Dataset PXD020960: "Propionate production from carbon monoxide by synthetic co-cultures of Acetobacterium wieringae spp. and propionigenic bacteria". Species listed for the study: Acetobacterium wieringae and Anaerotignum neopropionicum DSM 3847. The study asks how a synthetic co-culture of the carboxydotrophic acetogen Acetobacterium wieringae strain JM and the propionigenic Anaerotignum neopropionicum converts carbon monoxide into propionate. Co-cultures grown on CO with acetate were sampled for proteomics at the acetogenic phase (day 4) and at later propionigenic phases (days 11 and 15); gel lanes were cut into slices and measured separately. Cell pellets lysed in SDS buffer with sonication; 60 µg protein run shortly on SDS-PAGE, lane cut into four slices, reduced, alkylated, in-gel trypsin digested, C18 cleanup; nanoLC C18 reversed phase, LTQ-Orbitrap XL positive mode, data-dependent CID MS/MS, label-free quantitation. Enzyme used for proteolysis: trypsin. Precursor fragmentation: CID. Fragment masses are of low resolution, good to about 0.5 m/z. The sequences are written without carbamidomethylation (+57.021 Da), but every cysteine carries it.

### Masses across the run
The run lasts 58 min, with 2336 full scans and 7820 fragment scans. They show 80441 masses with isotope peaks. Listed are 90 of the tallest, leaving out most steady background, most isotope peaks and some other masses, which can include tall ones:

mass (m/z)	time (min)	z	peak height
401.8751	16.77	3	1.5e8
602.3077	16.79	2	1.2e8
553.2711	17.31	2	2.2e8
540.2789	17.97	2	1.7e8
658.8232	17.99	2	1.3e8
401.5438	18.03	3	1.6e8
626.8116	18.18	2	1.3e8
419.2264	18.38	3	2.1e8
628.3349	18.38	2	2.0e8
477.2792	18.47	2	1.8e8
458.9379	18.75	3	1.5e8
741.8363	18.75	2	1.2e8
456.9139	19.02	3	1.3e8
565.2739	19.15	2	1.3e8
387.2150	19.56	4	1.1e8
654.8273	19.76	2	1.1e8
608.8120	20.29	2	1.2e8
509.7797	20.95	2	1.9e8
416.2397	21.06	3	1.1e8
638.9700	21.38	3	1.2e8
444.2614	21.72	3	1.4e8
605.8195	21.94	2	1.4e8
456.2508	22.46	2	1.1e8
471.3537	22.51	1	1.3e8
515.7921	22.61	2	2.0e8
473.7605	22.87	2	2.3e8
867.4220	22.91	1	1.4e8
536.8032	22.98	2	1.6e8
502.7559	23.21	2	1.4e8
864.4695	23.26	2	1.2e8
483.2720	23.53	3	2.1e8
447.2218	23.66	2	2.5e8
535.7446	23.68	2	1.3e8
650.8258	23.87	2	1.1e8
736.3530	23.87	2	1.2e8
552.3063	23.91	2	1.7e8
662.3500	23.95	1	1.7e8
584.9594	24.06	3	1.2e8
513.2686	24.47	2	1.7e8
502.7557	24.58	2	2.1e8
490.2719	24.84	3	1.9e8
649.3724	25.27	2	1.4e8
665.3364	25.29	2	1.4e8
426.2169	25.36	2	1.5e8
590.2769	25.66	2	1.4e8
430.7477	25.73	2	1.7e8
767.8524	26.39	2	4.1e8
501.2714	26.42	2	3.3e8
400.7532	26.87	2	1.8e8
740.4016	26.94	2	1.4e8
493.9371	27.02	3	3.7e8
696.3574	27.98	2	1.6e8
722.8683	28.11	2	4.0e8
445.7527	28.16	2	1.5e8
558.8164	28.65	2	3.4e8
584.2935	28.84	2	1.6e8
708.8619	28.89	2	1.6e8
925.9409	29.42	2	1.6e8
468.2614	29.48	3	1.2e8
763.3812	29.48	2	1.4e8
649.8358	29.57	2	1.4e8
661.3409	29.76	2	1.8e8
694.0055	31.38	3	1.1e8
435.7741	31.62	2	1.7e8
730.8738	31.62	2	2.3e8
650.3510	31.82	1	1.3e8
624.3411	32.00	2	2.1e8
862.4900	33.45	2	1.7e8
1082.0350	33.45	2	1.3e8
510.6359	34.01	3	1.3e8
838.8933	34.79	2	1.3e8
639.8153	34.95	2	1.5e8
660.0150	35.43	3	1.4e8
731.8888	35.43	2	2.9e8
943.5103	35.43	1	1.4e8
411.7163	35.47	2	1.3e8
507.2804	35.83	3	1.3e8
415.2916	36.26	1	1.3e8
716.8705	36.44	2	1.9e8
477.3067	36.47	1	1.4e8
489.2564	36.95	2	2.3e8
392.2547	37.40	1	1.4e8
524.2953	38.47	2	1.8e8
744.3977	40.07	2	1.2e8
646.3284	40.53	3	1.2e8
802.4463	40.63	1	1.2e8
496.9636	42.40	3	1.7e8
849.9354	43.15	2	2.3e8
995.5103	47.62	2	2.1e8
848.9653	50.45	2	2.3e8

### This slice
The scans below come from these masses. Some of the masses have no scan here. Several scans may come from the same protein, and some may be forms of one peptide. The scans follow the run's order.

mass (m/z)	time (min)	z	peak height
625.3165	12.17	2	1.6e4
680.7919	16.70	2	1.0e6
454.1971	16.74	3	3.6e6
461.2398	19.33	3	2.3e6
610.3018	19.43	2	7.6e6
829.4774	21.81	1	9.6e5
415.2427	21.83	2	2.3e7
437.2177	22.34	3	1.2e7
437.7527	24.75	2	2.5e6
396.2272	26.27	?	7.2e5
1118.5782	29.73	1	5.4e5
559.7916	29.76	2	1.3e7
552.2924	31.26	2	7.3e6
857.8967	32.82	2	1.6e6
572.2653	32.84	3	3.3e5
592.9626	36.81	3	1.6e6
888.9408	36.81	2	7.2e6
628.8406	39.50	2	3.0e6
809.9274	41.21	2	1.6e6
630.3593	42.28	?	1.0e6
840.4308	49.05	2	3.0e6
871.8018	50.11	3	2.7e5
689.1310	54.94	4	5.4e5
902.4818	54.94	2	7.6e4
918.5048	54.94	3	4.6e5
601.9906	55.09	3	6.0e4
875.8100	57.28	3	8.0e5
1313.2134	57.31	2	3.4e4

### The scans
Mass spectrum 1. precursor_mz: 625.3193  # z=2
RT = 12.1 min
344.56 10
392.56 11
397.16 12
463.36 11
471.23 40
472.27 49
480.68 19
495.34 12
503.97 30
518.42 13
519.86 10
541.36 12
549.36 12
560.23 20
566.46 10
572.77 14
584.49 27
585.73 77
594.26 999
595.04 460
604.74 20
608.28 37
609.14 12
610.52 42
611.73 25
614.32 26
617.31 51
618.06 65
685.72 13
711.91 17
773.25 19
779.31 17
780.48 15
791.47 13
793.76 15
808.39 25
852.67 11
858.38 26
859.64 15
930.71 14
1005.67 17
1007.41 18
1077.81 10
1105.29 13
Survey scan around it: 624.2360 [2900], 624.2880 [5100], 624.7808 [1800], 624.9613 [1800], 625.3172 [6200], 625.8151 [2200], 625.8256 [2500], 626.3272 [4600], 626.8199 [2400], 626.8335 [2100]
Peak assignments: no ion series assigned
Leading candidate: no peptide assigned

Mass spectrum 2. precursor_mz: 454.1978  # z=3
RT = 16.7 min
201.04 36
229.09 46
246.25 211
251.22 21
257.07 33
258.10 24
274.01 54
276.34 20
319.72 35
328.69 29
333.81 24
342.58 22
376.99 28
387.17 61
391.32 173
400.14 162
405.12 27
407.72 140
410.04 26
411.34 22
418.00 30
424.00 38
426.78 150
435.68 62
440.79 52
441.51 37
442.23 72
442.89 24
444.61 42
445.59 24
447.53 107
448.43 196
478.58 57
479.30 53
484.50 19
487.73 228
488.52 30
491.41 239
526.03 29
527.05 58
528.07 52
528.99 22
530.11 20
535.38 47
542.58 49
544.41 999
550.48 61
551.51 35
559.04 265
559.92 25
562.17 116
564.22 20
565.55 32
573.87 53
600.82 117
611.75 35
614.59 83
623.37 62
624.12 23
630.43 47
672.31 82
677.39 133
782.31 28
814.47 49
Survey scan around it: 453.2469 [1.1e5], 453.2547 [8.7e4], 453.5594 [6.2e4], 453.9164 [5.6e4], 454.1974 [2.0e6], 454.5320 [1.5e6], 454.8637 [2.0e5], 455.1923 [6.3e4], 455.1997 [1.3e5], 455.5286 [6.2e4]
Peak assignments: [(246.25, "y4++ or a2"), (274.01, "b2"), (387.17, "b3"), (391.32, "b6-H2O++"), (400.14, "b6++"), (407.72, "y7++"), (426.78, "b7-H2O++"), (448.43, "p-H2O+++"), (487.73, "y8++"), (491.41, "y4"), (544.41, "y9++"), (562.17, "y5"), (600.82, "y10++"), (677.39, "y6")]
Leading candidate: CLLCHDAPCSK [0.99]

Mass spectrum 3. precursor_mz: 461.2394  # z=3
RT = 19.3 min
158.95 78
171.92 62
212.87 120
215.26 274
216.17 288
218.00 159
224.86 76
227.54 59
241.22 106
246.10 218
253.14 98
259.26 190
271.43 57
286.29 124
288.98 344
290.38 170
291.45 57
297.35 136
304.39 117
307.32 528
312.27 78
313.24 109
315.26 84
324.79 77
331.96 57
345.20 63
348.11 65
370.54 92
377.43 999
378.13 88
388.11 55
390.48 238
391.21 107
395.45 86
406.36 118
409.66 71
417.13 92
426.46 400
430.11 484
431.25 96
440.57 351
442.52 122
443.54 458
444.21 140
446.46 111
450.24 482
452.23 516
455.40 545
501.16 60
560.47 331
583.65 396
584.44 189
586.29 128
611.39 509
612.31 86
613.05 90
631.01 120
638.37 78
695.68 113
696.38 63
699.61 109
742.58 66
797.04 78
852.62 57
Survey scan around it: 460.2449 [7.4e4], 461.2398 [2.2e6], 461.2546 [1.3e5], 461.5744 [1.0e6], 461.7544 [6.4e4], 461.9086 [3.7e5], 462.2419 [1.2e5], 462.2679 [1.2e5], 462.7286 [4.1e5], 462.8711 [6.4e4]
Peak assignments: no ion series assigned
Leading candidate: unassigned

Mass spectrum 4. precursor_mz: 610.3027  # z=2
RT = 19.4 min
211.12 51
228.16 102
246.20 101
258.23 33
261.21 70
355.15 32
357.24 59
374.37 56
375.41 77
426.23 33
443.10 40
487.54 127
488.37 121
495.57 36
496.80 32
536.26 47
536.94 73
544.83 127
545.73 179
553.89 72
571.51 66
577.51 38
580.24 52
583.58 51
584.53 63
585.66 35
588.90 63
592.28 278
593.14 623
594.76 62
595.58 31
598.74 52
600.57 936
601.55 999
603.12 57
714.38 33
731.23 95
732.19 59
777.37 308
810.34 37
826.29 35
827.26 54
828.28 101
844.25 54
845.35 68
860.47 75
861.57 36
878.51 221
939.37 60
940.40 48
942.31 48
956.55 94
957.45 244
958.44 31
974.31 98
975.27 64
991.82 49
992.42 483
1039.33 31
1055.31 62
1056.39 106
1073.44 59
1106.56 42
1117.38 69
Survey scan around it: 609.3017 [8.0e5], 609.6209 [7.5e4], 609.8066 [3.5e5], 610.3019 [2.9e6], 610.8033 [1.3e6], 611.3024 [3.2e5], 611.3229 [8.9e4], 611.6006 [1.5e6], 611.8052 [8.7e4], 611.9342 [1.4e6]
Peak assignments: [(211.12, "b2-NH3"), (228.16, "b2"), (246.20, "y2"), (357.24, "y3-H2O"), (375.41, "y3"), (426.23, "b4-NH3"), (443.10, "b4"), (544.83, "y9-H2O++"), (601.55, "p-H2O++"), (714.38, "b6-H2O"), (777.37, "y6"), (827.26, "b7-H2O"), (828.28, "b7-NH3"), (845.35, "b7"), (860.47, "y7-H2O"), (878.51, "y7"), (956.55, "b8-H2O"), (957.45, "b8-NH3"), (958.44, "b8-NH3 M+1"), (974.31, "b8"), (975.27, "b8 M+1"), (992.42, "y8"), (1056.39, "b9-NH3"), (1073.44, "b9"), (1106.56, "y9")]
Leading candidate: LNNTCELEVK [0.99]

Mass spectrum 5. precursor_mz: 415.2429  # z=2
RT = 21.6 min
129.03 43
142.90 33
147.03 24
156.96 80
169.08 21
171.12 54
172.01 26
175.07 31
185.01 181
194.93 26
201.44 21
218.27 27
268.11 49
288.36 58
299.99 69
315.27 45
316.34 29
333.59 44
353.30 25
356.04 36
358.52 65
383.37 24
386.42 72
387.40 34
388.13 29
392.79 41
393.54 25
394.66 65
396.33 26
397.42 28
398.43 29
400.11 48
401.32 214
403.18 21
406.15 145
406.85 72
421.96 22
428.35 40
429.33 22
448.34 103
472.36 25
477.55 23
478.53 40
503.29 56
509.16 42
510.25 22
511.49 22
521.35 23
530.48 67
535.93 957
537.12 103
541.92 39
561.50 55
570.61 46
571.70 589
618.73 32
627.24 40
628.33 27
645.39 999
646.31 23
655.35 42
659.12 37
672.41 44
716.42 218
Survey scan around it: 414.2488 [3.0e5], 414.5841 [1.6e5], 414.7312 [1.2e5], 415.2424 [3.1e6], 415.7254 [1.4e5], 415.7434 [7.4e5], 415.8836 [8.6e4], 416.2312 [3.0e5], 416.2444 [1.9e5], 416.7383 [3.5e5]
Peak assignments: [(156.96, "a2 or y1-H2O"), (175.07, "y1"), (185.01, "b2"), (288.36, "y2"), (401.32, "y3"), (406.15, "p-H2O++"), (645.39, "y5"), (646.31, "y5 M+1"), (655.35, "b6"), (716.42, "y6")]
Leading candidate: IADEIIR [0.95]; or IADEILR [0.05]
Mass alone cannot separate the I and L versions.

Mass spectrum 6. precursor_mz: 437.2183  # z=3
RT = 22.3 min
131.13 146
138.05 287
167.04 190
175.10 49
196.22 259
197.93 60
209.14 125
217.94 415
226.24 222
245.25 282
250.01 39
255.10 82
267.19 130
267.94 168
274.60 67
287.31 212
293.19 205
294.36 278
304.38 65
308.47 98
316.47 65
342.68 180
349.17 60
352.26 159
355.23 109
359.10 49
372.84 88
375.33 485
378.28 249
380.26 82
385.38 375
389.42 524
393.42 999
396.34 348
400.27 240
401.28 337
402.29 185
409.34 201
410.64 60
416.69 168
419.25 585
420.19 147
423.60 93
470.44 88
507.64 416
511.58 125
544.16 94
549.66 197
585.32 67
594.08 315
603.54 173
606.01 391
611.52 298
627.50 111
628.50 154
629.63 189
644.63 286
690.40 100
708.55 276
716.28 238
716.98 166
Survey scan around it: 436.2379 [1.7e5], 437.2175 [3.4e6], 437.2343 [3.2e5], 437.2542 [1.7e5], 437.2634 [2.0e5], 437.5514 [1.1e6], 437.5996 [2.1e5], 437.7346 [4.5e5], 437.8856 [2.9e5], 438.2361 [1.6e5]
Peak assignments: no ion series assigned
Leading candidate: not identified

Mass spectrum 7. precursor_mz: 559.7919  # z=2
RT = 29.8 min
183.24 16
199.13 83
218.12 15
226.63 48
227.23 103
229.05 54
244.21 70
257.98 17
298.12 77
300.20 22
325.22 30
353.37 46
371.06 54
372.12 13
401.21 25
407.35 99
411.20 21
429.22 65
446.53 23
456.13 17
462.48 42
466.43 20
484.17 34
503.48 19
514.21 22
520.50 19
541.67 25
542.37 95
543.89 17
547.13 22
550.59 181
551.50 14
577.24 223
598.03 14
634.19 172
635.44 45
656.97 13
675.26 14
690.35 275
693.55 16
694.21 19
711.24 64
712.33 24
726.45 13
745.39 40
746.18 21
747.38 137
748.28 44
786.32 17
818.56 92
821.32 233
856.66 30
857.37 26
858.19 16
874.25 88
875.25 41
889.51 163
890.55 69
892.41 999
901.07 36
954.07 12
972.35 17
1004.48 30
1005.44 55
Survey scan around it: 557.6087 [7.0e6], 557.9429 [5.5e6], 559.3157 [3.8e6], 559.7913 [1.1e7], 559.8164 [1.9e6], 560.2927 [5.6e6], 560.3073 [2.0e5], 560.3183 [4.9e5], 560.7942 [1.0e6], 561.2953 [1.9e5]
Peak assignments: [(199.13, "a2"), (218.12, "y2"), (227.23, "b2"), (298.12, "b3"), (401.21, "a4"), (429.22, "b4"), (542.37, "b5"), (550.59, "p-H2O++"), (577.24, "y5"), (690.35, "y6"), (821.32, "y7"), (892.41, "y8"), (1005.44, "y9")]
Leading candidate: LLAMIDEDAK [0.99]

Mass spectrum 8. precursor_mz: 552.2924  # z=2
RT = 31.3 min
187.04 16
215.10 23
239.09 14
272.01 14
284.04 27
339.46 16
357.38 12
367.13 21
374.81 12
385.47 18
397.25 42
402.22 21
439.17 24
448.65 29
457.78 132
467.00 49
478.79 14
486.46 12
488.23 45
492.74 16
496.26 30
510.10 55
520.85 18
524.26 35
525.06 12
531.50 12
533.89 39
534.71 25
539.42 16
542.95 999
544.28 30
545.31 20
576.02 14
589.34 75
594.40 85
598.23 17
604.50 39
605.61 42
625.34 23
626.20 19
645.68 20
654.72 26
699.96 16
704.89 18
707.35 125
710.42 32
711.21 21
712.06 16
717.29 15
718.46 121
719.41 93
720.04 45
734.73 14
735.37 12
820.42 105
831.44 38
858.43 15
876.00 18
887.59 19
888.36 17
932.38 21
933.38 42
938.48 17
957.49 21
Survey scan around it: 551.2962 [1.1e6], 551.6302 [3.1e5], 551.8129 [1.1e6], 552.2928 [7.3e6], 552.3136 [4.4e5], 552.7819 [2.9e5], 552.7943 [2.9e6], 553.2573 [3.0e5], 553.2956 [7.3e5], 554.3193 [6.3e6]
Peak assignments: [(284.04, "b3"), (397.25, "b4"), (542.95, "p-H2O++"), (594.40, "y5"), (625.34, "b6"), (707.35, "y6"), (820.42, "y7"), (933.38, "y8"), (957.49, "b9")]
Leading candidate: GLIIIDDGCK [0.99]

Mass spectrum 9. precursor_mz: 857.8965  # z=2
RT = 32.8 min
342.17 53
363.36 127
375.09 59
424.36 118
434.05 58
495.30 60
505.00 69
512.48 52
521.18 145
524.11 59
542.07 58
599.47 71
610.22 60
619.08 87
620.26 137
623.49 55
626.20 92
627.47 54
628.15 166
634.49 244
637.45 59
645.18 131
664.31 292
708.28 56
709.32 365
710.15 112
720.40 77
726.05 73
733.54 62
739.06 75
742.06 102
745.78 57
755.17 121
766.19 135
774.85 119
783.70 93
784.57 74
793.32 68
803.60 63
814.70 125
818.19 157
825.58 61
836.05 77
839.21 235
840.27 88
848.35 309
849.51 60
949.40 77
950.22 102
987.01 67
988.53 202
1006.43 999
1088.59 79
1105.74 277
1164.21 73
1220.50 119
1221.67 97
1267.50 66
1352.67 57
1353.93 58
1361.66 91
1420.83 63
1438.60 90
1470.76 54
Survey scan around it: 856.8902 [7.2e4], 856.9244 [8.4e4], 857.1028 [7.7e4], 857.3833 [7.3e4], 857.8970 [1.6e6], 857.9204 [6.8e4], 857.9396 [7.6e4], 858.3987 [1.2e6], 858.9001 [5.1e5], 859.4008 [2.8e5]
Peak assignments: [(363.36, "y3"), (424.36, "b3"), (521.18, "b4-H2O"), (610.22, "b5"), (620.26, "y6"), (709.32, "b6"), (710.15, "b6 M+1"), (733.54, "y7"), (766.19, "b7"), (848.35, "y8"), (849.51, "y8 M+1"), (949.40, "y9"), (988.53, "y10-H2O"), (1006.43, "y10"), (1088.59, "y11-NH3"), (1105.74, "y11"), (1352.67, "b13"), (1438.60, "y14")]
Leading candidate: M[Oxidation]EFDAVGTDLGSISEK [0.99]

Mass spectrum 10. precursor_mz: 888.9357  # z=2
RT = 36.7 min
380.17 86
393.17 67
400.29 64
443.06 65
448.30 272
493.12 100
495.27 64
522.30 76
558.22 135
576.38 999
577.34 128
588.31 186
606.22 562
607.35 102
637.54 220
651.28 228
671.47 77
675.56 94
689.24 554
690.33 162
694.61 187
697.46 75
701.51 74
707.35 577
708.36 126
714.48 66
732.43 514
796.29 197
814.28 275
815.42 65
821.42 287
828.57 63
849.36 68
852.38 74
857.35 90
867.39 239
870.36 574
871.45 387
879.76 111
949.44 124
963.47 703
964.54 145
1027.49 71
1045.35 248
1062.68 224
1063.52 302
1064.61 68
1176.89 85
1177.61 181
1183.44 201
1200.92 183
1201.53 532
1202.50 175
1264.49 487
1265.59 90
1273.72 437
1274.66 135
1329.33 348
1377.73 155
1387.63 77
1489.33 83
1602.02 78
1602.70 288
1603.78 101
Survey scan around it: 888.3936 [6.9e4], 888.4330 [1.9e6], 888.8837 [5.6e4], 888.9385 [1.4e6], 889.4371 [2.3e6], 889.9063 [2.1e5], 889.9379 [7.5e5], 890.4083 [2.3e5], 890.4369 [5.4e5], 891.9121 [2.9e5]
Peak assignments: [(400.29, "b5"), (448.30, "y3"), (495.27, "b6-H2O"), (558.22, "y4-H2O"), (576.38, "y4"), (577.34, "y4 M+1"), (689.24, "y12++"), (697.46, "b8-H2O"), (714.48, "y6-H2O"), (732.43, "y6"), (796.29, "b9-H2O"), (814.28, "b9"), (815.42, "b9 M+1"), (867.39, "b10-H2O"), (879.76, "p-H2O++"), (963.47, "y8"), (964.54, "y8 M+1"), (1027.49, "b11-H2O"), (1045.35, "b11"), (1062.68, "y9"), (1177.61, "y10"), (1183.44, "b13-H2O"), (1201.53, "b13"), (1202.50, "b13 M+1"), (1264.49, "y11"), (1265.59, "y11 M+1"), (1377.73, "y12"), (1602.70, "b16"), (1603.78, "b16 M+1")]
Leading candidate: GSALAISDVACGVQCLR [0.99]

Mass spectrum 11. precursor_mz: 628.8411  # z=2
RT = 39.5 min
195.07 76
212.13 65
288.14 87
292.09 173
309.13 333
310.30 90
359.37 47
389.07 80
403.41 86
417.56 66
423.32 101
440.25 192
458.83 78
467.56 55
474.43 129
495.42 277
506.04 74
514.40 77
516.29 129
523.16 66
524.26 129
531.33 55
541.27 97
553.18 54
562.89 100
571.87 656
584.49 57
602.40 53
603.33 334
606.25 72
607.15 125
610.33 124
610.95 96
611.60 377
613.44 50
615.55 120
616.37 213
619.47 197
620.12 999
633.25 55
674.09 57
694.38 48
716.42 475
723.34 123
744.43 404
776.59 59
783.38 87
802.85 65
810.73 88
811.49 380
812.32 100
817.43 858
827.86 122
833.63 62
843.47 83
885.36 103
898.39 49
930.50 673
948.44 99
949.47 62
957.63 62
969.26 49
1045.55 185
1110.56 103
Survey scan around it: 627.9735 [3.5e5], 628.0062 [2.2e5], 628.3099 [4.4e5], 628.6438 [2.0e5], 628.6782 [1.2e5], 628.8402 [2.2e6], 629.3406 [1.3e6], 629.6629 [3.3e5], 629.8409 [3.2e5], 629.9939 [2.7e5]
Peak assignments: [(195.07, "b2-NH3"), (212.13, "b2"), (309.13, "b3-H2O"), (359.37, "y3"), (423.32, "b4-NH3"), (440.25, "b4"), (474.43, "y4"), (514.40, "y9-H2O++"), (524.26, "b5-NH3"), (541.27, "b5"), (562.89, "y10-H2O++"), (571.87, "y10++"), (603.33, "y5"), (620.12, "p-H2O++"), (716.42, "y6"), (783.38, "b7"), (817.43, "y7"), (898.39, "b8"), (930.50, "y8"), (1045.55, "y9"), (1110.56, "b10")]
Leading candidate: NPDLTIEDLVK [0.99]

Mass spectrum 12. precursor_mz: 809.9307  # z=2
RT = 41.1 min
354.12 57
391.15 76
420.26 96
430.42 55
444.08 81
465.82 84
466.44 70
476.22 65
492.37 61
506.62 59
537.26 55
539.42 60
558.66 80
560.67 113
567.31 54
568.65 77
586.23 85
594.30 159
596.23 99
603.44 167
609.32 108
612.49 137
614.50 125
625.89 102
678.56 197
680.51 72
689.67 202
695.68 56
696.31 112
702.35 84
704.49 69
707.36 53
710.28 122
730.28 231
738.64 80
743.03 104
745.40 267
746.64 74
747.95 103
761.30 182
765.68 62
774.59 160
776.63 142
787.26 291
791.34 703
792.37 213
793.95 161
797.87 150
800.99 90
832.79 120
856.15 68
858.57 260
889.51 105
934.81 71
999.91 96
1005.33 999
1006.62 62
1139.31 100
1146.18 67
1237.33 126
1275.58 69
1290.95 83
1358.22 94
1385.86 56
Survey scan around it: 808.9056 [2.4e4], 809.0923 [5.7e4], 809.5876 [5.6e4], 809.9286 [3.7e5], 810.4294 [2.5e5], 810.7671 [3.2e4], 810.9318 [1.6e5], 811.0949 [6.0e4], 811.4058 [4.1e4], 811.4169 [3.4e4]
Peak assignments: [(444.08, "b4"), (586.23, "a6"), (596.23, "b6-H2O"), (614.50, "b6"), (702.35, "y15++"), (730.28, "y8"), (761.30, "b7"), (787.26, "y9"), (800.99, "p-H2O++"), (858.57, "y10"), (889.51, "b9"), (1005.33, "y11"), (1385.86, "y15-H2O")]
Leading candidate: TNIDGIFAGGDIALGGK [0.99]

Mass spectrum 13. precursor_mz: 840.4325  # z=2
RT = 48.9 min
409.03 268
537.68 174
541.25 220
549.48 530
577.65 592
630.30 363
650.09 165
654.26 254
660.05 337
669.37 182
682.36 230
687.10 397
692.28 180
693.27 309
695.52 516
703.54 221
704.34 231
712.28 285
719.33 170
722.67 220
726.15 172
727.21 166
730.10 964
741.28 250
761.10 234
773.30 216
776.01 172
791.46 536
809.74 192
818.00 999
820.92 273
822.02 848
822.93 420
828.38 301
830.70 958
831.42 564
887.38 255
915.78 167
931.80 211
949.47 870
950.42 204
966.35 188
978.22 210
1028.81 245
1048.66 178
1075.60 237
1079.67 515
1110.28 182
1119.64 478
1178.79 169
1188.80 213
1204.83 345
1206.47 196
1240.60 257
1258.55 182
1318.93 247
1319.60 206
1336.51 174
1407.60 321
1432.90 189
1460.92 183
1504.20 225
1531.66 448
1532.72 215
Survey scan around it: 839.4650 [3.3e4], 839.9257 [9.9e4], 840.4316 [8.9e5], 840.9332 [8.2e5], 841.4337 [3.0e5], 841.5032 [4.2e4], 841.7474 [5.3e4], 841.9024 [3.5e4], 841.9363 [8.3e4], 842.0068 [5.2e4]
Peak assignments: no ion series assigned
Leading candidate: not identified

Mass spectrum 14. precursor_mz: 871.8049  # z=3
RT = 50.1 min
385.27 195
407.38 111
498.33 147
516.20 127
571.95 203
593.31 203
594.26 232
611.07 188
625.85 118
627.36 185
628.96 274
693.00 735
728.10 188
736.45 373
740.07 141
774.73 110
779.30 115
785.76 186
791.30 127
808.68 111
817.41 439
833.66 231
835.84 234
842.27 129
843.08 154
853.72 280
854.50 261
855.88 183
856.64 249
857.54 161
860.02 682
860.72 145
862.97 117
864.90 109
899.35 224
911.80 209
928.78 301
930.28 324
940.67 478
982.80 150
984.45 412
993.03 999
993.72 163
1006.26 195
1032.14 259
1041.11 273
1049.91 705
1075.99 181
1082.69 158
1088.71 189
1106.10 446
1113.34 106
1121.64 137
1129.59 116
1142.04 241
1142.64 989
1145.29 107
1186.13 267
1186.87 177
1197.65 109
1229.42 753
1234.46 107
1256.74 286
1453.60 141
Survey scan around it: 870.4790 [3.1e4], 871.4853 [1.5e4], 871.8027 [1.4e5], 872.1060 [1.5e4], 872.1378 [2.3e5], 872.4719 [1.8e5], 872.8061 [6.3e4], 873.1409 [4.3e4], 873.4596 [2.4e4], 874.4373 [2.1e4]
Compared with scan 11, the neutral mass is about 1356.73 Da heavier. Shared peaks include scan 11's y7, y8 and y10++.
Peak assignments: [(516.20, "b4"), (571.95, "y10++"), (628.96, "y11++"), (693.00, "y12++"), (736.45, "b12++"), (791.30, "y20+++"), (817.41, "y7"), (842.27, "b14++"), (864.90, "y15++"), (899.35, "b15++"), (928.78, "y16++"), (930.28, "y8"), (993.03, "y17++"), (1006.26, "b17++"), (1049.91, "y18++"), (1106.10, "y19++"), (1113.34, "b9-NH3"), (1142.64, "y10"), (1186.13, "y20++"), (1229.42, "b10"), (1256.74, "y11"), (1453.60, "b12-H2O")]
Leading candidate: EICLLEQPFVKNPDLTIEDLVK [0.99]

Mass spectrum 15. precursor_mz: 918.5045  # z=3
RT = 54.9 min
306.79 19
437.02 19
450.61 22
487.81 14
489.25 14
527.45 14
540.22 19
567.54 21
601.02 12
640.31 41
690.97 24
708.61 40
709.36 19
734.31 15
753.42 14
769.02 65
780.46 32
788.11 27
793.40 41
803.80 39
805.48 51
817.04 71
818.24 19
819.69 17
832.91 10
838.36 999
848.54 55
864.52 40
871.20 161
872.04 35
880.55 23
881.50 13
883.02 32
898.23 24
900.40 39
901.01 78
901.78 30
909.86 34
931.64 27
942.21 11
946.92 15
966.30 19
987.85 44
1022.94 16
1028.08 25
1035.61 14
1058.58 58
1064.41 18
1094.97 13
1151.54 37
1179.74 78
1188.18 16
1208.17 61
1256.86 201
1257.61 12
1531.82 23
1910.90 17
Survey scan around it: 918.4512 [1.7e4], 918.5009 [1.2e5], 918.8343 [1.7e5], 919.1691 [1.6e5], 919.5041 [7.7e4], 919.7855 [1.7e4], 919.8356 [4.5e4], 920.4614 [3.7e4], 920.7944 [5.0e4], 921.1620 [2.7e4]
Peak assignments: [(780.46, "b11"), (817.04, "b21++"), (838.36, "y29+++"), (871.20, "y30+++"), (900.40, "y9-NH3"), (1058.58, "y23++"), (1179.74, "y27++"), (1208.17, "y28++"), (1256.86, "y29++")]
Leading candidate: AAVPGGGGAAALVGAVGTALAGM[Oxidation]VGNLTTGKK [0.90]

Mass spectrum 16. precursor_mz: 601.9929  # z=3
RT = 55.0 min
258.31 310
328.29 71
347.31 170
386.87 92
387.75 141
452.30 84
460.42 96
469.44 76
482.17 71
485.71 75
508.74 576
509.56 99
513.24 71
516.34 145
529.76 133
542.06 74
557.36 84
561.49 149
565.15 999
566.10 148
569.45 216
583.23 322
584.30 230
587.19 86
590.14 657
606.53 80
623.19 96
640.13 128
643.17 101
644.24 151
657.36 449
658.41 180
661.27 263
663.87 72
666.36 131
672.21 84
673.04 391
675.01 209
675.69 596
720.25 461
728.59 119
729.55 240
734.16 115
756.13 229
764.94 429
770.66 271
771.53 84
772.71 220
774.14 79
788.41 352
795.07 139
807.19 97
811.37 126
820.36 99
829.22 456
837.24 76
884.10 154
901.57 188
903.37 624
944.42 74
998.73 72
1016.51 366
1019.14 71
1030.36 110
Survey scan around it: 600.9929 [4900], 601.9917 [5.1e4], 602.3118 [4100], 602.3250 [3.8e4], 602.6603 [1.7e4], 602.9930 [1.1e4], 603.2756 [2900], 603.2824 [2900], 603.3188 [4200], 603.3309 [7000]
Peak assignments: [(347.31, "y3"), (452.30, "b8++"), (508.74, "b9++"), (565.15, "b10++"), (644.24, "b6-NH3"), (657.36, "y6-H2O"), (658.41, "y6-H2O M+1"), (661.27, "b6"), (663.87, "b12-H2O++"), (673.04, "b12++"), (729.55, "b13++"), (756.13, "b14-H2O++"), (764.94, "b14++"), (788.41, "y7"), (829.22, "b15++"), (901.57, "y8"), (903.37, "b8"), (1016.51, "b9")]
Leading candidate: ATM[Oxidation]NNILELLNTIAEK [0.99]

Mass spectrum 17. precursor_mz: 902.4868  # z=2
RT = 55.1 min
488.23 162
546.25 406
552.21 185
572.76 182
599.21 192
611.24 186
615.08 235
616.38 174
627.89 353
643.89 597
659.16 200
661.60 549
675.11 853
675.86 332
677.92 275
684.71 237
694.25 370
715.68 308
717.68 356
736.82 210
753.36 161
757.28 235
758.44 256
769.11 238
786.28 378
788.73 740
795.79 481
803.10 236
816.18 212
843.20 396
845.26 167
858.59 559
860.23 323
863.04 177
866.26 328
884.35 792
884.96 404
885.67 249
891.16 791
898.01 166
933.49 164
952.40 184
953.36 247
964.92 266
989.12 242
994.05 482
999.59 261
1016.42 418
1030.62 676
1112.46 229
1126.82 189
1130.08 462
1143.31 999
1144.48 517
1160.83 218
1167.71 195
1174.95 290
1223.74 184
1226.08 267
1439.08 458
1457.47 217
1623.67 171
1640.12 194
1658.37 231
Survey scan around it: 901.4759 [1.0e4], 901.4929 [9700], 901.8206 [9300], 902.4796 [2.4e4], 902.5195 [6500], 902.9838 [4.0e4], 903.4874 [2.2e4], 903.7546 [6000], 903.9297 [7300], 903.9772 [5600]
Peak assignments: [(572.76, "y10++"), (661.60, "b6"), (788.73, "y7"), (885.67, "b8-H2O"), (999.59, "b9-NH3"), (1030.62, "y9"), (1126.82, "y10-NH3"), (1640.12, "b15-H2O")]
Leading candidate: ATM[Oxidation]NNILELLNTIAEK [0.90]

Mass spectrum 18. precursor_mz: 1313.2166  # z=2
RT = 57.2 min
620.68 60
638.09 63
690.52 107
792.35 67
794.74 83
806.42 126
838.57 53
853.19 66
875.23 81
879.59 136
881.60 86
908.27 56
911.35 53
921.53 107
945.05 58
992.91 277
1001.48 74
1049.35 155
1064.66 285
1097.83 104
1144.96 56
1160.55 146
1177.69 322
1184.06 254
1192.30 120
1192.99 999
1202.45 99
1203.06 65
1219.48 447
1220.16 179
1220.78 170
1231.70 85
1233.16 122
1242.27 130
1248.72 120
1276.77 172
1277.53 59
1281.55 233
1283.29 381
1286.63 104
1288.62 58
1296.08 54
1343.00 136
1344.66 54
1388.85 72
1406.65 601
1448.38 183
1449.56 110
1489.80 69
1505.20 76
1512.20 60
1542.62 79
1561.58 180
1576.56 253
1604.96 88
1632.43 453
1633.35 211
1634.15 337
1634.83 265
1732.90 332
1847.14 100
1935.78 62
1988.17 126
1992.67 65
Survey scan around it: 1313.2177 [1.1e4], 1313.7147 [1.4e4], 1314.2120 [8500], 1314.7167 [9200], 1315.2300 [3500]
Peak assignments: [(638.09, "b9"), (690.52, "y7"), (1049.35, "b14"), (1064.66, "y11"), (1160.55, "y12-NH3"), (1177.69, "y12"), (1192.99, "y28++"), (1219.48, "b16"), (1231.70, "y13-NH3"), (1233.16, "y29-H2O++"), (1242.27, "y29++"), (1248.72, "y13"), (1276.77, "b17"), (1388.85, "y15-H2O"), (1406.65, "y15"), (1604.96, "a21"), (1634.15, "y18"), (1732.90, "y19"), (1935.78, "b24"), (1988.17, "y22")]
Leading candidate: AAVPGGGGAAALVGAVGTALAGM[Oxidation]VGNLTTGK [0.90]

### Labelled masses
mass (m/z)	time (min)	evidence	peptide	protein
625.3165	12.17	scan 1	no label	-
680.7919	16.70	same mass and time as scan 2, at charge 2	CLLCHDAPCSK	preT
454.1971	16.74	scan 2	CLLCHDAPCSK	preT
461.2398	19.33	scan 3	no label	-
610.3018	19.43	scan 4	LNNTCELEVK	cheB
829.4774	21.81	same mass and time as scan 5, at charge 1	IADEIIR	cheB
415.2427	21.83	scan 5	IADEIIR	cheB
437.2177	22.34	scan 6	no label	-
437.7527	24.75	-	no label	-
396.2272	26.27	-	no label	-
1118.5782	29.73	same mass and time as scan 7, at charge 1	LLAMIDEDAK	fchA
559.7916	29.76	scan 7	LLAMIDEDAK	fchA
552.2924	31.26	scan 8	GLIIIDDGCK	preT
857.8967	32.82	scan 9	M[Oxidation]EFDAVGTDLGSISEK	fchA
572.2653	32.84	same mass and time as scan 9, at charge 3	M[Oxidation]EFDAVGTDLGSISEK	fchA
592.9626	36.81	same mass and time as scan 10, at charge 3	GSALAISDVACGVQCLR	fchA
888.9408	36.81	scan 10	GSALAISDVACGVQCLR	fchA
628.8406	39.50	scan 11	NPDLTIEDLVK	tsf
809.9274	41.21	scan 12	TNIDGIFAGGDIALGGK	preT
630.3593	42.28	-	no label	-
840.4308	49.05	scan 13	no label	-
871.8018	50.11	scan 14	EICLLEQPFVKNPDLTIEDLVK	tsf
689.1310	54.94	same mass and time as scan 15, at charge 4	AAVPGGGGAAALVGAVGTALAGM[Oxidation]VGNLTTGKK	fchA
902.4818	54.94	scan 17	ATM[Oxidation]NNILELLNTIAEK	phnD
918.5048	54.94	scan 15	AAVPGGGGAAALVGAVGTALAGM[Oxidation]VGNLTTGKK	fchA
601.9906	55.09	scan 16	ATM[Oxidation]NNILELLNTIAEK	phnD
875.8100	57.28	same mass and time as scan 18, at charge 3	AAVPGGGGAAALVGAVGTALAGM[Oxidation]VGNLTTGK	fchA
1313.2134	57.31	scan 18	AAVPGGGGAAALVGAVGTALAGM[Oxidation]VGNLTTGK	fchA

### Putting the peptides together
- Scans 2, 8 and 12: 3 peptides of dihydrouracil dehydrogenase (NAD(+)) (preT, A0A136WDS5, Anaerotignum neopropionicum). These scans cover residues 29-39 and 373-399 of its 425 residues.
- Scans 4 and 5: 2 peptides of Protein-glutamate methylesterase/protein-glutamine glutaminase (cheB, A0ABY6HH25, Acetobacterium wieringae). These scans cover residues 203-212 and 333-339 of its 343 residues.
- Scans 7, 9, 10, 15 and 18: 5 peptides of Cyclodeaminase/cyclohydrolase family protein (fchA, A0A1F2PCK9, Acetobacterium wieringae). These scans cover residues 1-16, 29-60, 83-92 and 150-166 of its 219 residues.
- Scans 11 and 14: 2 peptides of Elongation factor Ts (tsf, A0A1F2PDM2, Acetobacterium wieringae). These scans cover residues 152-173 of its 214 residues.